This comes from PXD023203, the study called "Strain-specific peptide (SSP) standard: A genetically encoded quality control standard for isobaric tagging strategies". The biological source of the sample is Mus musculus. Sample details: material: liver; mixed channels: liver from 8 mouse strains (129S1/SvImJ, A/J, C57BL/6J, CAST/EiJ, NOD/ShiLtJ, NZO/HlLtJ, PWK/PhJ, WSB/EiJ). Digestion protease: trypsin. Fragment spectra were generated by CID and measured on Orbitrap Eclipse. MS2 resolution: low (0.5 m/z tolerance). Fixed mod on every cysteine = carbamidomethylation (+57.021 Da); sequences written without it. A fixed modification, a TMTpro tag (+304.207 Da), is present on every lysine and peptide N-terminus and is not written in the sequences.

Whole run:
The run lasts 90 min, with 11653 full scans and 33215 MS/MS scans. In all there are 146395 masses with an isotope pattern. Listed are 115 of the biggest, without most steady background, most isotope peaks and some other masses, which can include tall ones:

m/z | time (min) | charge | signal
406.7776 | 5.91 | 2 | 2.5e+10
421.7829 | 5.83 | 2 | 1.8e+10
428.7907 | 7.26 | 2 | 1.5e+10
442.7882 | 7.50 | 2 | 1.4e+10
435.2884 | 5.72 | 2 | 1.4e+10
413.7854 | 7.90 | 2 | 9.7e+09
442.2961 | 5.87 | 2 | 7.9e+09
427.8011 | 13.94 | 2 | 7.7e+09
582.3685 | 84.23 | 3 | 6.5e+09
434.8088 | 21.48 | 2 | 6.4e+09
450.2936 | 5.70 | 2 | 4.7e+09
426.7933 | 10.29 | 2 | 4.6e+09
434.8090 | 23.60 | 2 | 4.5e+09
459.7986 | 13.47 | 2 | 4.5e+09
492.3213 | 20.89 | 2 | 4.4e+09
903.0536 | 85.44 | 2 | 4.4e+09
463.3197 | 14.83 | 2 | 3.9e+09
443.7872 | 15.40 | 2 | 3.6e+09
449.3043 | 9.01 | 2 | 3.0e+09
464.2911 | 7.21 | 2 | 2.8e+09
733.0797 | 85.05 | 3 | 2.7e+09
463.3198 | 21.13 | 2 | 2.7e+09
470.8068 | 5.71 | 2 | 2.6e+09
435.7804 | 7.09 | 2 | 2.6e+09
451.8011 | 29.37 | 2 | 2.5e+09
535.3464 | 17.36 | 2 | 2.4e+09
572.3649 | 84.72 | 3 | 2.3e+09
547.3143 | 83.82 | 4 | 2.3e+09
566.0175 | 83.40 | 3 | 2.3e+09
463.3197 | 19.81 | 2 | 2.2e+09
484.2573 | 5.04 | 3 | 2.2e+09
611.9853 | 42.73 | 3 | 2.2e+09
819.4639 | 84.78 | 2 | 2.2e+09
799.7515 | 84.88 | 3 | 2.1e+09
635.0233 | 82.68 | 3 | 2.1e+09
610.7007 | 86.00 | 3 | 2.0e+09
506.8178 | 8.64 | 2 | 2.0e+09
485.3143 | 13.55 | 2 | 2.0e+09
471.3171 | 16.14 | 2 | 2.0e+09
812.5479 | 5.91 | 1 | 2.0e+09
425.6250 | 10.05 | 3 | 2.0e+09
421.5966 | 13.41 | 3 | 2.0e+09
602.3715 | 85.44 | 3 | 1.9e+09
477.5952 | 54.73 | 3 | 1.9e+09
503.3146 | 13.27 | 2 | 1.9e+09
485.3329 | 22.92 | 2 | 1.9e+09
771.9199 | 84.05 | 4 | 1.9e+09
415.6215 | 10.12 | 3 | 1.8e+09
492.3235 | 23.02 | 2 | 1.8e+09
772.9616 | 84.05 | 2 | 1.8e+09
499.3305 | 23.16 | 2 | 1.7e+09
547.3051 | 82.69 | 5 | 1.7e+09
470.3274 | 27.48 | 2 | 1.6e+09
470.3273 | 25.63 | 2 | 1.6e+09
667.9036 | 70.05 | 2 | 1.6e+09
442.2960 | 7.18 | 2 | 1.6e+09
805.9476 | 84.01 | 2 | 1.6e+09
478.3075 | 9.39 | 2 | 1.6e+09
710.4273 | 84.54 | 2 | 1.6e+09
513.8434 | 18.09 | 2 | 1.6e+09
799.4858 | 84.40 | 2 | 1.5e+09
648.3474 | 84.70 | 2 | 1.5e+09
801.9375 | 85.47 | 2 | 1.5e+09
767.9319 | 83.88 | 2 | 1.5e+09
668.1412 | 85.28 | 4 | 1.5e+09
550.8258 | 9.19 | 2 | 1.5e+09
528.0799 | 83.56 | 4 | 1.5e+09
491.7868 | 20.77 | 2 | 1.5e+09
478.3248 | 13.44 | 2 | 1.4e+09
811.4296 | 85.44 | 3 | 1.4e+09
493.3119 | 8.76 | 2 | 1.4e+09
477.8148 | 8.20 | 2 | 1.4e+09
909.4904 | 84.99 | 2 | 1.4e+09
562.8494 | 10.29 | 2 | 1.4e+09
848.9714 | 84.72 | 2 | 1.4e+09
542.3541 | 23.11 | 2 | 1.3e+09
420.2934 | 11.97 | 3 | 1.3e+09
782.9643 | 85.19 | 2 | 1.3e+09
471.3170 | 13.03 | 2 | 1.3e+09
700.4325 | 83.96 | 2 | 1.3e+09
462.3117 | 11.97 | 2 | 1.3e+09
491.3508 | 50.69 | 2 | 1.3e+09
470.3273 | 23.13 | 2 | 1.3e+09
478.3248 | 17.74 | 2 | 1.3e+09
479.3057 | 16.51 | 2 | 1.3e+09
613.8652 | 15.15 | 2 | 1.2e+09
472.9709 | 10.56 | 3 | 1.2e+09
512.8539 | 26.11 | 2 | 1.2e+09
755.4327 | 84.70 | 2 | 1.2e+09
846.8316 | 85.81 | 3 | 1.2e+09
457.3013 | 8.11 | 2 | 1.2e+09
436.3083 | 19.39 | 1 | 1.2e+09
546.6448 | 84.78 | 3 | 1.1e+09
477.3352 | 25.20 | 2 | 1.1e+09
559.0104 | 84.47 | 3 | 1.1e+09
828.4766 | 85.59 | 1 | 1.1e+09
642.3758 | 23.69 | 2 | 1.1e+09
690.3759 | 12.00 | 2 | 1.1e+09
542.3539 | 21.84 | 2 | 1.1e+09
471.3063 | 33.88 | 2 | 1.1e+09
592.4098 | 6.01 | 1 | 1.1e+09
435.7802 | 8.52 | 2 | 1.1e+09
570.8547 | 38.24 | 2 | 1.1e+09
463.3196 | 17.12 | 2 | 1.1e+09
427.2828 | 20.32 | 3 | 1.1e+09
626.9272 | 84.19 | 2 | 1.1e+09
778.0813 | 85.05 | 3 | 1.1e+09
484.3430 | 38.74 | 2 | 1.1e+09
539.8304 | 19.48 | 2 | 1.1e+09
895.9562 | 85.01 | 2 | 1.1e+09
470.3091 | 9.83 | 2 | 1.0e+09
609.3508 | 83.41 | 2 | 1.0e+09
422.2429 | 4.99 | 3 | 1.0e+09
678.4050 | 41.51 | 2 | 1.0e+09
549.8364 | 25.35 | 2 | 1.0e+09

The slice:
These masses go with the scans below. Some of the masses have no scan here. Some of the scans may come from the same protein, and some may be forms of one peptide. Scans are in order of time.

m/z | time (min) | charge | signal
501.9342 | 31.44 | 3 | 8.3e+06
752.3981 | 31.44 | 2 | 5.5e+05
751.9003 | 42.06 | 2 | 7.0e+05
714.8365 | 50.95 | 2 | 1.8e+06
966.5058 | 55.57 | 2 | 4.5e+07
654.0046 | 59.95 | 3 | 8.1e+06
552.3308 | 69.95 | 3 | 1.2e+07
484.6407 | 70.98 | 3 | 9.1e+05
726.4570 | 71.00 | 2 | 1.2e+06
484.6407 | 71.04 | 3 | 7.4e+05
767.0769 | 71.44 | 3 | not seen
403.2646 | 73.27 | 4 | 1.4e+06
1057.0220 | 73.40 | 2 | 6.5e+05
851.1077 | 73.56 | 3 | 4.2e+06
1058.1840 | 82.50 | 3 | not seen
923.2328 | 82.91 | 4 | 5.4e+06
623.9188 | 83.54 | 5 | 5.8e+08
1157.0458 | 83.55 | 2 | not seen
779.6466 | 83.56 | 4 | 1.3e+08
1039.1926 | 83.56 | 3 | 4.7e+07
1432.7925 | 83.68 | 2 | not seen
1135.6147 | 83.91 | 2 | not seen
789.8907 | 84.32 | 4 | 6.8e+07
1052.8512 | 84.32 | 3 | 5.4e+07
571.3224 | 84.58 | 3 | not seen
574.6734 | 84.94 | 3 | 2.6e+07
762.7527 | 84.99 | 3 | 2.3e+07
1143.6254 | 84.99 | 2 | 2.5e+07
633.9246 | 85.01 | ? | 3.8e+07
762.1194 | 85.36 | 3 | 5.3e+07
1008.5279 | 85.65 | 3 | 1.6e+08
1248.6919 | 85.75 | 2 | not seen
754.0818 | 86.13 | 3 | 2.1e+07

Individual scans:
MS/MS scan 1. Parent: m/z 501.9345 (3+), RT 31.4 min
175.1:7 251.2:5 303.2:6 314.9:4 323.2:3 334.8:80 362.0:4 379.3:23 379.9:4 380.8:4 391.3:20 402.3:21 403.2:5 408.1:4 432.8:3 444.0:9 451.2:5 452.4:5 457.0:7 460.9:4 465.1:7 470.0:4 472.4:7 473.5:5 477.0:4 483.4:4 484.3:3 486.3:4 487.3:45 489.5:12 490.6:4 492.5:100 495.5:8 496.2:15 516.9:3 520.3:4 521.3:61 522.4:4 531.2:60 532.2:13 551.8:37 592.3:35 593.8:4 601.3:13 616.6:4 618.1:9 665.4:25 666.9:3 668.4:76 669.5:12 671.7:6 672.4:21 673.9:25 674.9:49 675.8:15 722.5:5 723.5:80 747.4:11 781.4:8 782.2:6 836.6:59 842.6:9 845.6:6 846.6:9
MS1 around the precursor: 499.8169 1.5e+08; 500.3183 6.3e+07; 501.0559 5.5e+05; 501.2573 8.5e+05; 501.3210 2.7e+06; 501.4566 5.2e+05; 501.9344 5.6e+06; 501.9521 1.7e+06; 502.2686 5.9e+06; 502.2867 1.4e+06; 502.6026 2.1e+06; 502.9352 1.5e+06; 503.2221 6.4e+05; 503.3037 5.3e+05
Fragment annotation:
mz,ion
175.1,y1
303.2,y2
402.3,y3
531.2,y4
668.4,y5
334.8,y5^2
781.4,y6
391.3,y6^2
492.5,y8^2
521.3,b2
592.3,b3
723.5,b4
487.3,b6^2
551.8,b7^2
601.3,b8^2
665.4,b9^2
496.2,prec-H2O^3
403.2,y3+i
522.4,b2+i
532.2,y4+i
669.5,y5+i
Best hit: TDAMIHEVQR
Conf.: 99%
Lower-ranked matches: none
Protein: Cytochrome P450 2C29 (Cyp2c29, Q64458) (or a close relative)

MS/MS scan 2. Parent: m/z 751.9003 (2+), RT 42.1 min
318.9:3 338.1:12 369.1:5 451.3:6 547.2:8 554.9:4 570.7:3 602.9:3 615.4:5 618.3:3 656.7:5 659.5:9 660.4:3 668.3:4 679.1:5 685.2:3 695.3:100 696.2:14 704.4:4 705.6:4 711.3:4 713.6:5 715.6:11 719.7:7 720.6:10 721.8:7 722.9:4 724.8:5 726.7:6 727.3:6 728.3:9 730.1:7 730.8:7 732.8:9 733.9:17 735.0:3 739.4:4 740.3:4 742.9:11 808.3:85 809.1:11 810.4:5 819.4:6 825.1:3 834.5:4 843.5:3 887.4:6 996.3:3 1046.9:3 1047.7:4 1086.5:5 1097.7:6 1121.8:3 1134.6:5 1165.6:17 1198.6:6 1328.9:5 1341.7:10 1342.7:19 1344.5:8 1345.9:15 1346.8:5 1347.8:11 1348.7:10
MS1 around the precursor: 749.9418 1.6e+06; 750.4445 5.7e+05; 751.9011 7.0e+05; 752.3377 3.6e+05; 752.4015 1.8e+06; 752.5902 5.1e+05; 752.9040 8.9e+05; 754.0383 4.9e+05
Fragment annotation:
mz,ion
369.1,y3
695.3,y6
996.3,y8
808.3,b4
1134.6,b7
887.4,b5-H2O
742.9,prec-H2O^2
696.2,y6+i
809.1,b4+i
Best hit: TTWDPTQPPR
Conf.: 95%
Lower-ranked matches: none
Protein: Cytochrome P450 (Cyp2d22, Q9JKY7)

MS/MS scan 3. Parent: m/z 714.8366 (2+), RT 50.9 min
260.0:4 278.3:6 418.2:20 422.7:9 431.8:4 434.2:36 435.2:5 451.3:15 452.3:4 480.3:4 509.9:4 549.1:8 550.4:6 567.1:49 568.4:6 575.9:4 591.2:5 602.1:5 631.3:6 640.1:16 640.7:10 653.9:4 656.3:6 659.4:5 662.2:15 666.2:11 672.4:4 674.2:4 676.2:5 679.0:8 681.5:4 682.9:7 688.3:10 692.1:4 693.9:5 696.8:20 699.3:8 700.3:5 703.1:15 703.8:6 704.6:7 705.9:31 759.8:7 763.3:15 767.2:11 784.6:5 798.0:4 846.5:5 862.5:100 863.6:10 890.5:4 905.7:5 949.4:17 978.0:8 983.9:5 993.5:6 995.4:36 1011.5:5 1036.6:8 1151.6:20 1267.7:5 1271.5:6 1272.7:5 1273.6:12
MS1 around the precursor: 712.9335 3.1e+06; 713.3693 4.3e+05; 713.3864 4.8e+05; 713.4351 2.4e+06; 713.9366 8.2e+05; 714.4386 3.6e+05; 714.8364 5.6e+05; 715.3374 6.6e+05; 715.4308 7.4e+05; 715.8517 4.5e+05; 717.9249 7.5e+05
Fragment annotation:
mz,ion
567.1,y5
666.2,y6
767.2,y7
995.4,y9
434.2,b1
662.2,b3
763.3,b4
862.5,b5
949.4,b6
1036.6,b7
1151.6,b8
260.0,y2-H2O
549.1,y5-H2O
705.9,prec-H2O^2
435.2,b1+i
863.6,b5+i
Best hit: EPMTVSSDQM
Conf.: 99%
Lower-ranked matches: none
Protein: Carbonic anhydrase 3 (Ca3, P16015)

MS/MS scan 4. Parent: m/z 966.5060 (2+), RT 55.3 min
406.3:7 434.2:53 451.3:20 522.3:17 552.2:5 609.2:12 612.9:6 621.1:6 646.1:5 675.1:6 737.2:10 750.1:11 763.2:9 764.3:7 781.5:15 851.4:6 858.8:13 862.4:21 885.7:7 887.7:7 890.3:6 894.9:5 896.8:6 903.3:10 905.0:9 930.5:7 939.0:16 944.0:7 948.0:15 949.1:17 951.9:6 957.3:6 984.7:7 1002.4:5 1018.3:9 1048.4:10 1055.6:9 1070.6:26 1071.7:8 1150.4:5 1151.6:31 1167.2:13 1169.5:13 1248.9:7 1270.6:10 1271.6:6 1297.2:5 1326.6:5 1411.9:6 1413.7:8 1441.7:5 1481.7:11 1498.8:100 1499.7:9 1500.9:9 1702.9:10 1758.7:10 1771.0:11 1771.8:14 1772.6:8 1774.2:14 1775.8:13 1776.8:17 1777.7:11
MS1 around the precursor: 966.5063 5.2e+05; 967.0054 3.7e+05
Relative to scan 3, the neutral mass is about 503.34 Da heavier. Shared peaks include that scan's b1, b4, b5 and b8. Shifted by that mass: scan 3's y5 to 1070.6 (y7 here), y6 to 1169.5 (y8 here), y7 to 1270.6 (y9 here), y9 to 1498.8 (y11 here).
Fragment annotation:
mz,ion
451.3,y1
522.3,y2
781.5,y4
1070.6,y7
1169.5,y8
1270.6,y9
1498.8,y11
750.1,y11^2
434.2,b1
763.2,b4
862.4,b5
1151.6,b8
1481.7,b11
406.3,a1
1071.7,y7+i
1271.6,y9+i
1499.7,y11+i
Best hit: EPMTVSSDQMAK
Conf.: 99%
Lower-ranked matches: none
Protein: Carbonic anhydrase 3 (Ca3, P16015)

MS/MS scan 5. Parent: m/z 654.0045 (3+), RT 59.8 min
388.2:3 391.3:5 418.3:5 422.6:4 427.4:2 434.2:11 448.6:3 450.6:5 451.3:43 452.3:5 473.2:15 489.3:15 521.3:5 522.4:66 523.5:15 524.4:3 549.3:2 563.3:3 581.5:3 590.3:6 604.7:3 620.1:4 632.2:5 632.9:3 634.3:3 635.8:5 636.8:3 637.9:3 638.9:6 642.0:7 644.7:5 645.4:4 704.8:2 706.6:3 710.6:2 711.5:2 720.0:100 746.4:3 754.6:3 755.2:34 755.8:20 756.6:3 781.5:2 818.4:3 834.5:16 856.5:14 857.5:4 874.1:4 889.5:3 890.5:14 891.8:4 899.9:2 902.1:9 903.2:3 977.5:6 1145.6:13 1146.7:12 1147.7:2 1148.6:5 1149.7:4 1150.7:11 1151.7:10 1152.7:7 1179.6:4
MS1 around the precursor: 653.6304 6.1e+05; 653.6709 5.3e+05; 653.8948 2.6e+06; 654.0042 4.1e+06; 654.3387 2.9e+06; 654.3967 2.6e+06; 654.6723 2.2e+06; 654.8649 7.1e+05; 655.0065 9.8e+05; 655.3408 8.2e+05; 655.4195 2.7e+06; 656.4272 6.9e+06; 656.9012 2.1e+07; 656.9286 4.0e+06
Relative to scan 4, the neutral mass is about 27.99 Da heavier. Recurring here: scan 4's b1, y1, y2 and y4. Moved by the same mass: scan 4's b5 to 890.5, b8 to 1179.6.
Fragment annotation:
mz,ion
451.3,y1
522.4,y2
781.5,y4
434.2,b1
890.5,b5
977.5,b6
489.3,b6^2
1179.6,b8
590.3,b8^2
720.0,b10^2
755.2,b11^2
452.3,y1+i
523.5,y2+i
Best hit: EPMT(fo)VSSDQMAK
Conf.: 55%
Lower-ranked matches: EPMTVS(fo)SDQMAK (20%)
The fragments leave the site open.
Protein: Carbonic anhydrase 3 (Ca3, P16015), if the peptide is right

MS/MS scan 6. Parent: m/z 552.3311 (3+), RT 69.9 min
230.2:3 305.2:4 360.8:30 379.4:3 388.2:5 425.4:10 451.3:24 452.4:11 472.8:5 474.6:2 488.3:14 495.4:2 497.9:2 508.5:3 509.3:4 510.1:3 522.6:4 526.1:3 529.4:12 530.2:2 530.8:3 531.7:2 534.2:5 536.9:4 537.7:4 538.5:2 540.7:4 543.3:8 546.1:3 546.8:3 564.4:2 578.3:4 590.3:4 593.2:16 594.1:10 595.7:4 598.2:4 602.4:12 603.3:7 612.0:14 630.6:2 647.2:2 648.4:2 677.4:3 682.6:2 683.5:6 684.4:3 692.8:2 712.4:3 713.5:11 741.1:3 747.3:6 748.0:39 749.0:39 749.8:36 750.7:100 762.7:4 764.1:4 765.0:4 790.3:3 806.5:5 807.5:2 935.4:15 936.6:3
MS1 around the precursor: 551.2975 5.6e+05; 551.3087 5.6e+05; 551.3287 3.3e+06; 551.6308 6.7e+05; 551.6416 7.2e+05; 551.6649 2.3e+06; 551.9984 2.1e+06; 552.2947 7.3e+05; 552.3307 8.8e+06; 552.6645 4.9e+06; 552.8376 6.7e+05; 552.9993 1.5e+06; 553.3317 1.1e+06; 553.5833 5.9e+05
Fragment annotation:
mz,ion
451.3,y1
360.8,y3^2
425.4,y4^2
578.3,b2
677.4,b3
806.5,b4
935.4,b5
807.5,b4+i
Best hit: CLVEELRK
Conf.: 98%
Lower-ranked matches: none
Protein: Cytochrome P450 2C29 (Cyp2c29, Q64458) (or a close relative)

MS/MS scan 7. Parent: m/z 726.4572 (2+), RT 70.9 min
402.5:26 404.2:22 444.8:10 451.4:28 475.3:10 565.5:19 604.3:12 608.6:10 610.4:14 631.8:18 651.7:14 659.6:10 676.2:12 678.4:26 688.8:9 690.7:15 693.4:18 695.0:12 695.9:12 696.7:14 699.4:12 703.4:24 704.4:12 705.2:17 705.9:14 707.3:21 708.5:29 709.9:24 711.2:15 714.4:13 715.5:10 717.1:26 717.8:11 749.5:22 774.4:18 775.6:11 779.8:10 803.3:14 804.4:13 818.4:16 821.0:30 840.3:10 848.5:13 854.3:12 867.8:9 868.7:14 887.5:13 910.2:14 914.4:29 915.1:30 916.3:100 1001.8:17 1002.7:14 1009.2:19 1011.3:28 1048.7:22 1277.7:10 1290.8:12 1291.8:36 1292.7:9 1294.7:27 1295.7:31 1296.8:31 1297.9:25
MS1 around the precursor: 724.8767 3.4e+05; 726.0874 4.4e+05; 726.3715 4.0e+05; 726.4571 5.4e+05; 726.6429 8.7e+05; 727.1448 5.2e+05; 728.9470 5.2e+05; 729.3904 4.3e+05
Fragment annotation:
mz,ion
451.4,y1
565.5,y2
678.4,y3
749.5,y4
848.5,y5
1048.7,y7
404.2,b1
475.3,b2
604.3,b3
703.4,b4
774.4,b5
887.5,b6
1001.8,b7
717.8,prec-H2O^2
704.4,b4+i
775.6,b5+i
Best hit: VAEVALNK
Conf.: 99%
Lower-ranked matches: none
Protein: Thialysine N-epsilon-acetyltransferase (Sat2, Q6P8J2)

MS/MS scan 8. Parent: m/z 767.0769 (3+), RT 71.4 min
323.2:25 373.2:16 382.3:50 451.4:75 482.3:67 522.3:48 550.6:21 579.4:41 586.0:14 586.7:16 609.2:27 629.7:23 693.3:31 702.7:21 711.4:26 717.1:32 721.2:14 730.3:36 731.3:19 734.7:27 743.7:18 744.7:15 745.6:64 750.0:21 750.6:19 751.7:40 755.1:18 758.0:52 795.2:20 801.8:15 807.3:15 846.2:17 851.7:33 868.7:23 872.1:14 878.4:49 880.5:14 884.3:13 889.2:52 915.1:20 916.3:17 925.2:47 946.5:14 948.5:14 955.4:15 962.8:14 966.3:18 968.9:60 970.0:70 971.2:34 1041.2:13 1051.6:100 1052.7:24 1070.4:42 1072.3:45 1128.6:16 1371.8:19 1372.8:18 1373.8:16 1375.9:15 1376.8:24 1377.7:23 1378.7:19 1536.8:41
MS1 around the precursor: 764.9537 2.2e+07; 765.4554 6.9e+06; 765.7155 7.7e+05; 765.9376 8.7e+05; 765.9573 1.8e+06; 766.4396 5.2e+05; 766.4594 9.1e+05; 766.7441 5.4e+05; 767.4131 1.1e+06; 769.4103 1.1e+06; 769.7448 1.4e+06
Fragment annotation:
mz,ion
451.4,y1
522.3,y2
609.2,y3
382.3,y5^2
878.4,y6
1128.6,y8
730.3,b4
586.7,b8^2
629.7,b9^2
711.4,b10^2
1536.8,b11
846.2,b13^2
889.2,b14^2
925.2,b15^2
880.5,b14-H2O^2
731.3,b4+i
Best hit: PSLQPWSASYDPGSAK
Conf.: 99%
Lower-ranked matches: none
Protein: Carbonic anhydrase 3 (Ca3, P16015)

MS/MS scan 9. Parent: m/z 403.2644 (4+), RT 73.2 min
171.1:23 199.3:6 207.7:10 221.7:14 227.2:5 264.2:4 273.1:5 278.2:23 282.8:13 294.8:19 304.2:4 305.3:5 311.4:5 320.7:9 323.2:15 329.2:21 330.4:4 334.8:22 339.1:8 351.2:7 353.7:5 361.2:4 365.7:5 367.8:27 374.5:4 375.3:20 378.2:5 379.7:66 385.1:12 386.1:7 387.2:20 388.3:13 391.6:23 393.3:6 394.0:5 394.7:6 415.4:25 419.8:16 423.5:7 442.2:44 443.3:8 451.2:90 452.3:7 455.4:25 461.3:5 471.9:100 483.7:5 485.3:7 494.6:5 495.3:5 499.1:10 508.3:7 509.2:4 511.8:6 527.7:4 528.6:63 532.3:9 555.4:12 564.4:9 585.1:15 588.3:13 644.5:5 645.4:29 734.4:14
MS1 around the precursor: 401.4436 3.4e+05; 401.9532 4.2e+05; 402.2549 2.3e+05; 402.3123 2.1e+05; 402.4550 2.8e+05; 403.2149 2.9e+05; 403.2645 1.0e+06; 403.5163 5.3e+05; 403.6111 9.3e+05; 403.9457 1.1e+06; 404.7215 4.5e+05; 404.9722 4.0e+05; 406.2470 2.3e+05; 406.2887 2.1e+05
Fragment annotation:
mz,ion
451.2,y1
588.3,y2
294.8,y2^2
415.4,y5^2
471.9,y6^2
528.6,y7^2
585.1,y8^2
442.2,b1
221.7,b1^2
555.4,b2
278.2,b2^2
334.8,b3^2
391.6,b4^2
419.8,b5^2
455.4,b6^2
511.8,b7^2
387.2,y4^2 or b8^3
443.3,b1+i
452.3,y1+i
Best hit: HLLLGAIHK
Conf.: 99%
Lower-ranked matches: none
Protein: Tetratricopeptide repeat protein 39C (Ttc39c, Q8VE09)

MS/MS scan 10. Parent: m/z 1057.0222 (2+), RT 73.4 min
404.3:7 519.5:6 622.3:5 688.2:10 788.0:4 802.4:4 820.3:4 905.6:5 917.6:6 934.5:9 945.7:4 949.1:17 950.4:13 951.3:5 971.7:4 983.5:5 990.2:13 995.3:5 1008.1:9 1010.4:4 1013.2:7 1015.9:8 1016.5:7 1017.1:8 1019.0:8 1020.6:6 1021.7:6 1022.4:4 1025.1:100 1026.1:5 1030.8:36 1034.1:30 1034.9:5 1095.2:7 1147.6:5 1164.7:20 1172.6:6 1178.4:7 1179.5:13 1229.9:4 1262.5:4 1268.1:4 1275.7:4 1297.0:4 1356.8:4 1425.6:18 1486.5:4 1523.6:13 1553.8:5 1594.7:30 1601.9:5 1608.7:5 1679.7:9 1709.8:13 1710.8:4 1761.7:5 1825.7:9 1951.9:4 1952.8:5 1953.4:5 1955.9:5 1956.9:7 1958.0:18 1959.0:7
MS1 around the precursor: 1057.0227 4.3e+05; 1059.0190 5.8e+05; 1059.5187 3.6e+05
Fragment annotation:
mz,ion
622.3,y5
934.5,y8
1164.7,y10
1523.6,y13
1594.7,y14
1709.8,y15
404.3,b1
820.3,b5
1179.5,b8
1147.6,y10-NH3
802.4,b5-H2O
1710.8,y15+i
Best hit: VDATEES(fo)DLAQQYGVR
Conf.: 40%
Lower-ranked matches: none
Protein: Protein disulfide-isomerase (P4hb, P09103), if the peptide is right

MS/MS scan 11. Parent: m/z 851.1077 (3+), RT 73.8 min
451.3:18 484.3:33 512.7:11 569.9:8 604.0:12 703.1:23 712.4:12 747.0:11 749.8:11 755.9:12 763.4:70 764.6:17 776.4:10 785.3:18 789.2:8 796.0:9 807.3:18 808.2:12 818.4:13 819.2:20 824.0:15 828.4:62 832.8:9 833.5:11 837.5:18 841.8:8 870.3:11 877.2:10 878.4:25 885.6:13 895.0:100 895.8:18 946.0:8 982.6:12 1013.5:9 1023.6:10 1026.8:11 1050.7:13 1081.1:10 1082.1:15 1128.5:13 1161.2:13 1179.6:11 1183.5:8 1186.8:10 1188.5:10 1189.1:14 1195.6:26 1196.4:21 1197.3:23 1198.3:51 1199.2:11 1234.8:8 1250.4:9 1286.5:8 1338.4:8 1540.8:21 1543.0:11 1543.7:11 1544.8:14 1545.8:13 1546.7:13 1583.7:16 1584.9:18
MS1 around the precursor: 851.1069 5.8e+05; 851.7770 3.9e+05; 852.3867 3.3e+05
Relative to scan 8, the neutral mass is about 252.09 Da heavier. Recurring here: scan 8's y1, y6 and y8. Moved by the same mass, divided by the ion's charge: scan 8's b4 to 982.6 (b6 here), b8^2 to 712.4 (b10^2 here), b9^2 to 755.9 (b11^2 here), b10^2 to 837.5 (b12^2 here).
Fragment annotation:
mz,ion
451.3,y1
763.4,y5
878.4,y6
1128.5,y8
1286.5,y10
785.3,y12^2
982.6,b6
712.4,b10^2
755.9,b11^2
837.5,b12^2
895.0,b13^2
1023.6,y7-H2O
747.0,b11-H2O^2
828.4,b12-H2O^2
764.6,y5+i
Best hit: HDPSLQPWSASYDPGSAK
Conf.: 90%
Lower-ranked matches: none
Protein: Carbonic anhydrase 3 (Ca3, P16015)

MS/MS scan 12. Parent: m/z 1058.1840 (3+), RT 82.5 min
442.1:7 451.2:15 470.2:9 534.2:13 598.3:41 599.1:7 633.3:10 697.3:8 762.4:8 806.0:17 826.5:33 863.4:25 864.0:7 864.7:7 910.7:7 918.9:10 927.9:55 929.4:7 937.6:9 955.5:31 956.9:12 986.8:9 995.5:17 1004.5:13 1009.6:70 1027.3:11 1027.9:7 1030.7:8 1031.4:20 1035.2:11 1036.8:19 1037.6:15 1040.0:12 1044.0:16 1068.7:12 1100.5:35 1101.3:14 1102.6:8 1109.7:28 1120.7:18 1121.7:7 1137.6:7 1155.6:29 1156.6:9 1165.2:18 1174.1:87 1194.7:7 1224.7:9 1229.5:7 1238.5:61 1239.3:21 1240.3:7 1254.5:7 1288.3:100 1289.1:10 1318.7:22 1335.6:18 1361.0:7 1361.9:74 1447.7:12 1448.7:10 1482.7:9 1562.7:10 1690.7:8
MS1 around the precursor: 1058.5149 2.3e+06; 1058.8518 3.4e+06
Fragment annotation:
mz,ion
451.2,y1
598.3,y2
697.3,y3
826.5,y4
955.5,y5
1068.7,y6
1155.6,y7
1318.7,y8
1447.7,y9
1562.7,y10
1690.7,y11
1027.3,y14^2
442.1,b1
1120.7,b7
1335.6,b9
1482.7,b10
806.0,b11^2
863.4,b12^2
927.9,b13^2
1009.6,b14^2
1109.7,b16^2
1174.1,b17^2
1238.5,b18^2
1288.3,b19^2
1361.9,b20^2
937.6,y5-H2O
1137.6,y7-H2O
1102.6,b7-H2O
1044.0,b15-H2O^2
1100.5,b16-H2O^2
1165.2,b17-H2O^2
1229.5,b18-H2O^2
929.4,a6
599.1,y2+i
1121.7,b7+i
1156.6,y7+i
1448.7,y9+i
Best hit: HSVNNTYSQFQDEYSLEEVM(ox)K
Conf.: 99%
Lower-ranked matches: none
Protein: Sterol carrier protein 2 (Scp2, P32020)

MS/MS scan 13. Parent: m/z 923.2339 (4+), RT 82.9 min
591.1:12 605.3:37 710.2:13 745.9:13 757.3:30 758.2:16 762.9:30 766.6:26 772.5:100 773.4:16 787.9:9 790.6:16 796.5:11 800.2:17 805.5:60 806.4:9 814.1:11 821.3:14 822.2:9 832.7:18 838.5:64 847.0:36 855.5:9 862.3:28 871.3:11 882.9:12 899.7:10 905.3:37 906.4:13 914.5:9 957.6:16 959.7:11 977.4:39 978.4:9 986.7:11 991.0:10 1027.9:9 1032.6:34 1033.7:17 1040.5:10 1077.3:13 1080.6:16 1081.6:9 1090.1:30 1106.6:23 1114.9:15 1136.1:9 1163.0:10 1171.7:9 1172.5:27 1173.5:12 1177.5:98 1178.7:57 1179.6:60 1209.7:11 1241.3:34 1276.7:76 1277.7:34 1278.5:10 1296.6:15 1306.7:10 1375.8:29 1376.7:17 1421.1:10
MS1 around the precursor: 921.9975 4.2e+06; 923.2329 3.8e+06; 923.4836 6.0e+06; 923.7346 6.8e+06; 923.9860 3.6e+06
Fragment annotation:
mz,ion
821.3,y7
977.4,y9
1106.6,y10
1177.5,y11
1276.7,y12
1375.8,y13
757.3,y14^2
814.1,y15^2
1136.1,y22^2
1241.3,y24^2
1421.1,y27^2
1209.7,b5
605.3,b5^2
1306.7,b6
847.0,b10^2
1032.6,b14^2
772.5,b16^3
838.5,b18^3
905.3,b20^3
1080.6,b4 or b15-H2O^2
822.2,y7+i
978.4,y9+i
1178.7,y11+i
1277.7,y12+i
1376.7,y13+i
Best hit: KLTEEPLASDAANDNHVVAEGVTEESLSR
Conf.: 99%
Lower-ranked matches: none
Protein: Tetratricopeptide repeat protein 39C (Ttc39c, Q8VE09)

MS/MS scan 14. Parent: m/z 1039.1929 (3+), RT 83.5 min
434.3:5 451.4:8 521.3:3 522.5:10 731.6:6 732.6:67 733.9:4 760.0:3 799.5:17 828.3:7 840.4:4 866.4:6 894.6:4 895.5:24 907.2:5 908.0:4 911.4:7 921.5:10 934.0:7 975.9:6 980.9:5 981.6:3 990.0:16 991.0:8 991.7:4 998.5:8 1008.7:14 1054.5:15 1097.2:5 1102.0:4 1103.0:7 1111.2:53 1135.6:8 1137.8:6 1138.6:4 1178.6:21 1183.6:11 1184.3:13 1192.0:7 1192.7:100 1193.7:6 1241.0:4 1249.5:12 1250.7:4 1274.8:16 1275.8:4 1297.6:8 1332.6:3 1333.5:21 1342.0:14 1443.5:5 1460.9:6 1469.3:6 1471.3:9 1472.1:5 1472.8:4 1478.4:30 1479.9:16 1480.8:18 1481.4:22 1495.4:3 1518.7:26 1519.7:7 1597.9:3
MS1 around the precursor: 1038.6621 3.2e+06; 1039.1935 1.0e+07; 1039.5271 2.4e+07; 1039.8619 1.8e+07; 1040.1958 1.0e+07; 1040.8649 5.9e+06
Fragment annotation:
mz,ion
451.4,y1
522.5,y2
732.6,y4
1008.7,y6
1137.8,y7
1274.8,y8
1460.9,y9
1597.9,y10
799.5,y10^2
934.0,y13^2
1342.0,y20^2
434.3,b1
840.4,b4
911.4,b5
998.5,b6
1135.6,b7
1518.7,b11
760.0,b11^2
921.5,b13^2
990.0,b14^2
1054.5,b15^2
1111.2,b16^2
1192.7,b17^2
1297.6,b19^2
1333.5,b20^2
1102.0,b16-H2O^2
1183.6,b17-H2O^2
1275.8,y8+i
1519.7,b11+i
Best hit: EWGYASHNGPDHWHELYPIAK
Conf.: 99%
Lower-ranked matches: none
Protein: Carbonic anhydrase 3 (Ca3, P16015)

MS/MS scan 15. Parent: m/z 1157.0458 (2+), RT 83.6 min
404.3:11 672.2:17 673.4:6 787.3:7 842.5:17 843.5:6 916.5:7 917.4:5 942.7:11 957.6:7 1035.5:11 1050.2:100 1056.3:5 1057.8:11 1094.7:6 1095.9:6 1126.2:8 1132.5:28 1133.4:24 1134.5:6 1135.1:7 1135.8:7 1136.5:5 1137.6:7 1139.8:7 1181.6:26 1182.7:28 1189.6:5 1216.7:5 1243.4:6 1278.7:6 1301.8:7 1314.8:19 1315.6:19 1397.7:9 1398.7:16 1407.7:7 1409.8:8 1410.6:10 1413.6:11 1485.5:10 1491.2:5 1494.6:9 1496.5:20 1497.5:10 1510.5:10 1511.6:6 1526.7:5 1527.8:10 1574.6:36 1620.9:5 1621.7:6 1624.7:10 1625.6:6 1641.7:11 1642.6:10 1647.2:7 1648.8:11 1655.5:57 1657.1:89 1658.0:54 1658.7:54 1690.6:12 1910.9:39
Fragment annotation:
mz,ion
672.2,y6
1181.6,y10
1397.7,y12
1526.7,y13
404.3,b1
787.3,b4
916.5,b5
1132.5,b7
1409.8,b9
1510.5,b10
1641.7,b11
1278.7,y11-H2O
1624.7,b11-NH3
673.4,y6+i
917.4,b5+i
1133.4,b7+i
1511.6,b10+i
1625.6,b11-NH3+i
1642.6,b11+i
Best hit: VGYYETDNYTMPTPAMR
Conf.: 90%
Lower-ranked matches: none
Protein: Fatty-acid amide hydrolase 1 (Faah, O08914)

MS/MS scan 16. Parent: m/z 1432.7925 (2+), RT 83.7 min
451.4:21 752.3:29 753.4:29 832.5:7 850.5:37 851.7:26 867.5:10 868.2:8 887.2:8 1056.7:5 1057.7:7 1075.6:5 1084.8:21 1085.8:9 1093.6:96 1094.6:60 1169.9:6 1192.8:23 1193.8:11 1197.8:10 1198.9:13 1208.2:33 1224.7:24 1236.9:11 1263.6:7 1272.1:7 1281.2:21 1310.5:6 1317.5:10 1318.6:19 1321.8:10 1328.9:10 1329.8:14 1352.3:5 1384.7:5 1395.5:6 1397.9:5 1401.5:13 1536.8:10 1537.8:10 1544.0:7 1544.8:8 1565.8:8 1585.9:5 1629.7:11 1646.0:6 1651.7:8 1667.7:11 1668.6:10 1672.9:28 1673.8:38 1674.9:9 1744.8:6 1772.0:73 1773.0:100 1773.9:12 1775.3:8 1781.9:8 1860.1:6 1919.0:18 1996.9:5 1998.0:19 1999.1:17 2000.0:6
Fragment annotation:
mz,ion
451.4,y1
752.3,y3
867.5,y4
1093.6,y6
1192.8,y7
1321.8,y8
1536.8,y10
1667.7,y11
850.5,b2
1084.8,b4
1197.8,b5
1328.9,b6
1544.0,b8
1672.9,b9
1772.0,b10
1998.0,b12
1075.6,y6-H2O
1996.9,y14-H2O
832.5,b2-H2O
1397.9,b7-H2O
1056.7,a4
1169.9,a5
1085.8,b4+i
1094.6,y6+i
1193.8,y7+i
1537.8,y10+i
1668.6,y11+i
1999.1,b12+i
Best hit: IKPHLMSQEVPEDWDK
Conf.: 99%
Lower-ranked matches: none
Protein: Protein disulfide-isomerase (P4hb, P09103)

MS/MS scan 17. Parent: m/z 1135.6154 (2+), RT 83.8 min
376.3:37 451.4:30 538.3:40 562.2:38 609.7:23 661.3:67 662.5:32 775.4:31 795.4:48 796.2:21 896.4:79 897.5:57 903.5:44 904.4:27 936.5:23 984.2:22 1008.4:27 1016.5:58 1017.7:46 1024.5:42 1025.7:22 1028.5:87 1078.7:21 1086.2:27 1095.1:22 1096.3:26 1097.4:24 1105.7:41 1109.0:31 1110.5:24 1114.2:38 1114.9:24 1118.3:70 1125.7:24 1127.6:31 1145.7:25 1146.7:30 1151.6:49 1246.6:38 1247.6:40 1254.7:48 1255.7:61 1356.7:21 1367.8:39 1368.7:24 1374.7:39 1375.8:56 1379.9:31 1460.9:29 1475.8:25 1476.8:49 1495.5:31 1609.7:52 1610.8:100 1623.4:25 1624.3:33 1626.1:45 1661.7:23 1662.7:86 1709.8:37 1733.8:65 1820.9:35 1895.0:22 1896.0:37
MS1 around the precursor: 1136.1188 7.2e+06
Fragment annotation:
mz,ion
451.4,y1
538.3,y2
795.4,y5
896.4,y6
1024.5,y7
1125.7,y8
1254.7,y9
1367.8,y10
1609.7,y12
1895.0,y14
376.3,b1
562.2,b2
661.3,b3
775.4,b4
903.5,b5
1016.5,b6
1145.7,b7
1246.6,b8
1374.7,b9
1475.8,b10
1661.7,b12
1356.7,b9-H2O
662.5,b3+i
897.5,y6+i
904.4,b5+i
1025.7,y7+i
1368.7,y10+i
Best hit: AWVNQLETQTGEASK
Conf.: 99%
Lower-ranked matches: none
Protein: Ras GTPase-activating-like protein IQGAP2 (Iqgap2, Q3UQ44)

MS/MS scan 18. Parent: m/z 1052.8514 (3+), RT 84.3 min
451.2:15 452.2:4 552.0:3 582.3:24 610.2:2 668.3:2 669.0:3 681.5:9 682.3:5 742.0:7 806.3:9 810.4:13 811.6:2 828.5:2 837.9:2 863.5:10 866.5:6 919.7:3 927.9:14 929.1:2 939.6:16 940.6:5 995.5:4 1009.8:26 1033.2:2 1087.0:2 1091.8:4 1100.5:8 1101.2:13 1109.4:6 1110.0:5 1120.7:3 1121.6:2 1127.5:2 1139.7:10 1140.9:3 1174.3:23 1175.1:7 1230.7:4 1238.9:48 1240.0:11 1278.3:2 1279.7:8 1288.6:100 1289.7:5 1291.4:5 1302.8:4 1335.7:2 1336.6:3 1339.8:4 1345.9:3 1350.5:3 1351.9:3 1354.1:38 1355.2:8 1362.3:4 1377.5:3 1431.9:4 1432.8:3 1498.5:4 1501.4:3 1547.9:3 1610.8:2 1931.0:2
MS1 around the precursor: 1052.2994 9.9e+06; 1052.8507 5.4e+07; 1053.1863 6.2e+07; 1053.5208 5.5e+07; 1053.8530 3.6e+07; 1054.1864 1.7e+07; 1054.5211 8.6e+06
Against scan 12, this peptide measures about 16.00 Da lighter. The peaks in common include scan 12's b11^2, b12^2, b13^2, b14^2, b17^2, b18^2, b19^2 and y1. Shifted by that mass, divided by the ion's charge: that scan's b20^2 to 1354.1, y2 to 582.3, y3 to 681.5, y4 to 810.4, y5 to 939.6.
Fragment annotation:
mz,ion
451.2,y1
582.3,y2
681.5,y3
810.4,y4
939.6,y5
1139.7,y7
1302.8,y8
837.9,y11^2
1120.7,b7
1335.7,b9
668.3,b9^2
742.0,b10^2
1610.8,b11
806.3,b11^2
863.5,b12^2
927.9,b13^2
1009.8,b14^2
1174.3,b17^2
1238.9,b18^2
1288.6,b19^2
1354.1,b20^2
1100.5,y15^2 or b16-H2O^2
452.2,y1+i
682.3,y3+i
811.6,y4+i
940.6,y5+i
Best hit: HSVNNTYSQFQDEYSLEEVMK
Conf.: 99%
Lower-ranked matches: none
Protein: Sterol carrier protein 2 (Scp2, P32020)

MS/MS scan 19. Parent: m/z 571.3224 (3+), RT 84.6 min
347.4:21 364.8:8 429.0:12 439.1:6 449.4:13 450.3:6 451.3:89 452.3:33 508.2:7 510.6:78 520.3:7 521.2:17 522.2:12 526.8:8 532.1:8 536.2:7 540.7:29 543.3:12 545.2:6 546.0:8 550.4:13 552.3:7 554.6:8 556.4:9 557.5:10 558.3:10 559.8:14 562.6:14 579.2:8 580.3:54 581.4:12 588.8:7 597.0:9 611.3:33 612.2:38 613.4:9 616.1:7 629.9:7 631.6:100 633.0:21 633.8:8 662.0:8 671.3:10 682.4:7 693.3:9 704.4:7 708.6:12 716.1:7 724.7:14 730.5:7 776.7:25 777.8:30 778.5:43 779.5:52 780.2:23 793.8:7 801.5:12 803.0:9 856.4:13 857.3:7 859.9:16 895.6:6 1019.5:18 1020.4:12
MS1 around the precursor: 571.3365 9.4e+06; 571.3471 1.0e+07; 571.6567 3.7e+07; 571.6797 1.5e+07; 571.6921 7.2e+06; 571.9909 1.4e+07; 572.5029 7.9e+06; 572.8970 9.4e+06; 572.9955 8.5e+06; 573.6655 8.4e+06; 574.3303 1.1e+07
Fragment annotation:
mz,ion
451.3,y1
580.3,y2
631.6,b8^2
521.2,b2-H2O
347.4,b4^2 or y3^2
429.0,y4^2 or b5^2
510.6,y5^2 or b6^2
693.3,b4 or y3
856.4,b5 or y4
1019.5,y5 or b6
581.4,y2+i
Best hit: FSPGYYLEK
Conf.: 99%
Lower-ranked matches: none
Protein: UDP-glucuronosyltransferase (Ugt2b36, Q3UEP4)

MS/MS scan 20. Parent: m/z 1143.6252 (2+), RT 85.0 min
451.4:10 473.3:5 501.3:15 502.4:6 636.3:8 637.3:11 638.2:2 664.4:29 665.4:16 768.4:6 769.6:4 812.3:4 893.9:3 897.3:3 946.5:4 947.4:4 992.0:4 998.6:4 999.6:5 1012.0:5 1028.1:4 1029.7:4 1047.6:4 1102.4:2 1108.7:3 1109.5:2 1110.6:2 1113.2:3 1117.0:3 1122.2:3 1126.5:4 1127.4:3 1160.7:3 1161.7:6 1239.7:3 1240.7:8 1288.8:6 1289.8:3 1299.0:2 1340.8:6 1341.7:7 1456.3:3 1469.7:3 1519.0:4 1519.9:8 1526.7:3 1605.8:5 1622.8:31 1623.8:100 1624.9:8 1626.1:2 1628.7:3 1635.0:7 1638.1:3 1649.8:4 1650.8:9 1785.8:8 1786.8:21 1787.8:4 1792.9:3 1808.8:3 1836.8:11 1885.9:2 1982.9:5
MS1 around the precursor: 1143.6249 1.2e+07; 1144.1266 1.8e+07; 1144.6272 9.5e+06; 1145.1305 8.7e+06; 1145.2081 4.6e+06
Fragment annotation:
mz,ion
451.4,y1
637.3,y2
768.4,y3
897.3,y4
998.6,y5
1126.5,y6
1239.7,y7
1340.8,y8
1622.8,y11
1785.8,y12
501.3,b2
664.4,b3
946.5,b6
1047.6,b7
1160.7,b8
1288.8,b9
1649.8,b12
1108.7,y6-H2O
1605.8,y11-NH3
473.3,a2
636.3,a3
502.4,b2+i
638.2,y2+i
665.4,b3+i
1289.8,b9+i
Best hit: PVYPGQTLQTEMWK
Conf.: 99%
Lower-ranked matches: none
Protein: Peroxisomal multifunctional enzyme type 2 (Hsd17b4, P51660)

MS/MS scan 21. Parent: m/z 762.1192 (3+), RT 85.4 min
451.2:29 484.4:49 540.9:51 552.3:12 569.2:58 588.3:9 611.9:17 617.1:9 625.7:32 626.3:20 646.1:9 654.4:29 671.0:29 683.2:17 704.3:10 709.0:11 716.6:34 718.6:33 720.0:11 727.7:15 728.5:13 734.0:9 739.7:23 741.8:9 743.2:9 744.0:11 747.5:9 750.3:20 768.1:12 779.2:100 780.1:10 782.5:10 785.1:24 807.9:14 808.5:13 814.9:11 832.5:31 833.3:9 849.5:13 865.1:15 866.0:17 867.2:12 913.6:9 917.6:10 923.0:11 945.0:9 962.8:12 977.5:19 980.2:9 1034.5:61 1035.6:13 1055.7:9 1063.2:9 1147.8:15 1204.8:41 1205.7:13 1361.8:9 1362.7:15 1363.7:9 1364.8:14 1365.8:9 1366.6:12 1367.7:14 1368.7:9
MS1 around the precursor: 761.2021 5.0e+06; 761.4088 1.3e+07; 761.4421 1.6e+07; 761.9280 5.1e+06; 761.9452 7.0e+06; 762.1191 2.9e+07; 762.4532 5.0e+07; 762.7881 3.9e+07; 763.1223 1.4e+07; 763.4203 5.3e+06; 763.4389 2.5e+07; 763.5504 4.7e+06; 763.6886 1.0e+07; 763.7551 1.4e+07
Fragment annotation:
mz,ion
451.2,y3
552.3,y4
750.3,y6
849.5,y7
977.5,y9
1034.5,y10
1147.8,y11
1204.8,y12
785.1,y15^2
588.3,b3
484.4,b6^2
540.9,b7^2
569.2,b8^2
625.7,b9^2
654.4,b10^2
1364.8,b11
683.2,b11^2
718.6,b12^2
768.1,b13^2
917.6,b16^2
1055.7,b18^2
832.5,y7-NH3
716.6,y14^2 or b4
833.3,y7-NH3+i
1035.6,y10+i
1205.7,y12+i
1365.8,b11+i
Best hit: VALQHNLGLGGAVVVTLYR
Conf.: 99%
Lower-ranked matches: none
Protein: Sterol carrier protein 2 (Scp2, P32020)

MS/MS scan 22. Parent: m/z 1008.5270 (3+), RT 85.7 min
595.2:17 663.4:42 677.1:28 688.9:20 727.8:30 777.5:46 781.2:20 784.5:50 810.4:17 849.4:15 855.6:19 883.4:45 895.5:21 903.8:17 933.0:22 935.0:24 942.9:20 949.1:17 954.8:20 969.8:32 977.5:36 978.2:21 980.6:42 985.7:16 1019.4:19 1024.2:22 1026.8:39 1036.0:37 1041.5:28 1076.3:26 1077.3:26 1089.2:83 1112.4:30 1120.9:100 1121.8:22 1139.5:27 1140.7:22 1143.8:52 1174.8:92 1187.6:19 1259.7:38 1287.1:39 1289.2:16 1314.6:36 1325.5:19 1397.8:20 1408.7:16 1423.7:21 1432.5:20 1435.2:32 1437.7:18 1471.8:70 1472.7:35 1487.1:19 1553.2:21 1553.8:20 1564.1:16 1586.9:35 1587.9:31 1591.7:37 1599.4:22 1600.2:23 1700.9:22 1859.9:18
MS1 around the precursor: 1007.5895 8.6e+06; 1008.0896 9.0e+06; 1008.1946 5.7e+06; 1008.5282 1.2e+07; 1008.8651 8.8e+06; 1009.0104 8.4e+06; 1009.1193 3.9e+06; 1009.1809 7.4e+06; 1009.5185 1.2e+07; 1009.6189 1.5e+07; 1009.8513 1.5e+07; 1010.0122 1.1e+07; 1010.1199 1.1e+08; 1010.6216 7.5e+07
Fragment annotation:
mz,ion
784.5,y4
855.6,y5
954.8,y6
1041.5,y7
1259.7,y9
1471.8,y11
1586.9,y12
1024.2,y16^2
977.5,b6
1187.6,b8
1437.7,b10
883.4,b13^2
1036.0,b16^2
1120.9,b18^2
1287.1,b21^2
1026.8,b16-H2O^2
1076.3,b17-H2O^2
1472.7,y11+i
1587.9,y12+i
Best hit: LSGDWNPLHIDPDFASVAGFEK
Conf.: 99%
Lower-ranked matches: none
Protein: Peroxisomal multifunctional enzyme type 2 (Hsd17b4, P51660)

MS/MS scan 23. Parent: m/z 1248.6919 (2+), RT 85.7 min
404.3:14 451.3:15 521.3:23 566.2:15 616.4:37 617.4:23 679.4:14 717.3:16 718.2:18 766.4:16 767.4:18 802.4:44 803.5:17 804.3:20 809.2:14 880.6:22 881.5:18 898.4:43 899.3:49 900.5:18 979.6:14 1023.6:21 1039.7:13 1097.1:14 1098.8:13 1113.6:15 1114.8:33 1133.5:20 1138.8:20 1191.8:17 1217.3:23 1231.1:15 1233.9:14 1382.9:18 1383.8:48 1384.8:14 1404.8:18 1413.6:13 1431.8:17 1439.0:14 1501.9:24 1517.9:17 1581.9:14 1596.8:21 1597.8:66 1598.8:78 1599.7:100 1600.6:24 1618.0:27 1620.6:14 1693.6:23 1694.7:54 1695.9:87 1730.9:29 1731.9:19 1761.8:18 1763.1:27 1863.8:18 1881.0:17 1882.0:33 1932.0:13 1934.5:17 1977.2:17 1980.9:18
Fragment annotation:
mz,ion
451.3,y1
809.2,y4
1596.8,y10
1693.6,y11
404.3,b1
616.4,b3
802.4,b4
899.3,b5
1113.6,b7
1932.0,b13
803.5,b4+i
900.5,b5+i
Best hit: VLVWPVDYSHWMNIK with an M+1 precursor
Conf.: 65%
Lower-ranked matches: none
Protein: UDP-glucuronosyltransferase (Ugt2b36, Q3UEP4), if the peptide is right

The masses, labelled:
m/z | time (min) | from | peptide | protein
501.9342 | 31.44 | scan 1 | TDAMIHEVQR | Cyp2c29 (or a close relative)
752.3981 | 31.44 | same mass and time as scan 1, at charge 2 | TDAMIHEVQR | Cyp2c29 (or a close relative)
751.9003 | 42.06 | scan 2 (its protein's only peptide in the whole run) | TTWDPTQPPR | Cyp2d22 (rests on one peptide)
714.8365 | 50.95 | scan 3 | EPMTVSSDQM | Ca3
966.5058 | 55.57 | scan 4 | EPMTVSSDQMAK | Ca3
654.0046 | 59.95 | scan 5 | EPMT(fo)VSSDQMAK (uncertain) | Ca3, if the peptide is right
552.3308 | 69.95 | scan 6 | CLVEELRK | Cyp2c29 (or a close relative)
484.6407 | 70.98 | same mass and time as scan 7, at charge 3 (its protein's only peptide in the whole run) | VAEVALNK | Sat2 (rests on one peptide)
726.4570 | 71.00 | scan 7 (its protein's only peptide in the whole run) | VAEVALNK | Sat2 (rests on one peptide)
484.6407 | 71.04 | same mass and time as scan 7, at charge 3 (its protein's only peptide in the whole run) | VAEVALNK | Sat2 (rests on one peptide)
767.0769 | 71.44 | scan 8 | PSLQPWSASYDPGSAK | Ca3
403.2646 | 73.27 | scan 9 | HLLLGAIHK | Ttc39c
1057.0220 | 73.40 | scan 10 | VDATEES(fo)DLAQQYGVR (only a guess) | P4hb, if the peptide is right
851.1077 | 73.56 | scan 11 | HDPSLQPWSASYDPGSAK | Ca3
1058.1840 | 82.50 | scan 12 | HSVNNTYSQFQDEYSLEEVM(ox)K | Scp2
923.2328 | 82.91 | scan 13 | KLTEEPLASDAANDNHVVAEGVTEESLSR | Ttc39c
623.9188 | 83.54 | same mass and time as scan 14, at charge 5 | EWGYASHNGPDHWHELYPIAK | Ca3
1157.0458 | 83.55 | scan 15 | VGYYETDNYTMPTPAMR | Faah
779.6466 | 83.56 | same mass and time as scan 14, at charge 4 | EWGYASHNGPDHWHELYPIAK | Ca3
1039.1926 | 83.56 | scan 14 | EWGYASHNGPDHWHELYPIAK | Ca3
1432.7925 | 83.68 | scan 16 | IKPHLMSQEVPEDWDK | P4hb
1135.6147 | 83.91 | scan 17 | AWVNQLETQTGEASK | Iqgap2
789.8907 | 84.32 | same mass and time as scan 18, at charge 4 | HSVNNTYSQFQDEYSLEEVMK | Scp2
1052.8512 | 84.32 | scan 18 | HSVNNTYSQFQDEYSLEEVMK | Scp2
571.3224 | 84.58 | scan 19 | FSPGYYLEK | Ugt2b36
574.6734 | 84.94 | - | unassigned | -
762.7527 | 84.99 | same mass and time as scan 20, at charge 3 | PVYPGQTLQTEMWK | Hsd17b4
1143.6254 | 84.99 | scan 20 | PVYPGQTLQTEMWK | Hsd17b4
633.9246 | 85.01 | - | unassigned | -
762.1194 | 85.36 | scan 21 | VALQHNLGLGGAVVVTLYR | Scp2
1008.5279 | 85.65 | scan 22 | LSGDWNPLHIDPDFASVAGFEK | Hsd17b4
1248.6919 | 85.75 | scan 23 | VLVWPVDYSHWMNIK with an M+1 precursor (uncertain) | Ugt2b36, if the peptide is right
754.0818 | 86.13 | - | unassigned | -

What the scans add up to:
- Scans 1 and 6: 2 peptides of Cytochrome P450 2C29 (Cyp2c29, Q64458). These scans cover residues 151-158 and 348-357 of its 490 residues. Each could also come from a close relative.
- Scans 3, 4, 8, 11 and 14: 5 peptides of Carbonic anhydrase 3 (Ca3, P16015). These scans cover residues 4-24, 40-57 and 213-224 of its 260 residues. Scan 5 may belong here too.
- Scans 9 and 13: 2 peptides of Tetratricopeptide repeat protein 39C (Ttc39c, Q8VE09). These scans cover residues 183-211 and 485-493 of its 580 residues.
- Scans 12, 18 and 21: 2 peptides of Sterol carrier protein 2 (Scp2, P32020). These scans cover residues 191-211 and 386-404 of its 547 residues.
- Scans 20 and 22: 2 peptides of Peroxisomal multifunctional enzyme type 2 (Hsd17b4, P51660). These scans cover residues 506-527 and 565-578 of its 735 residues.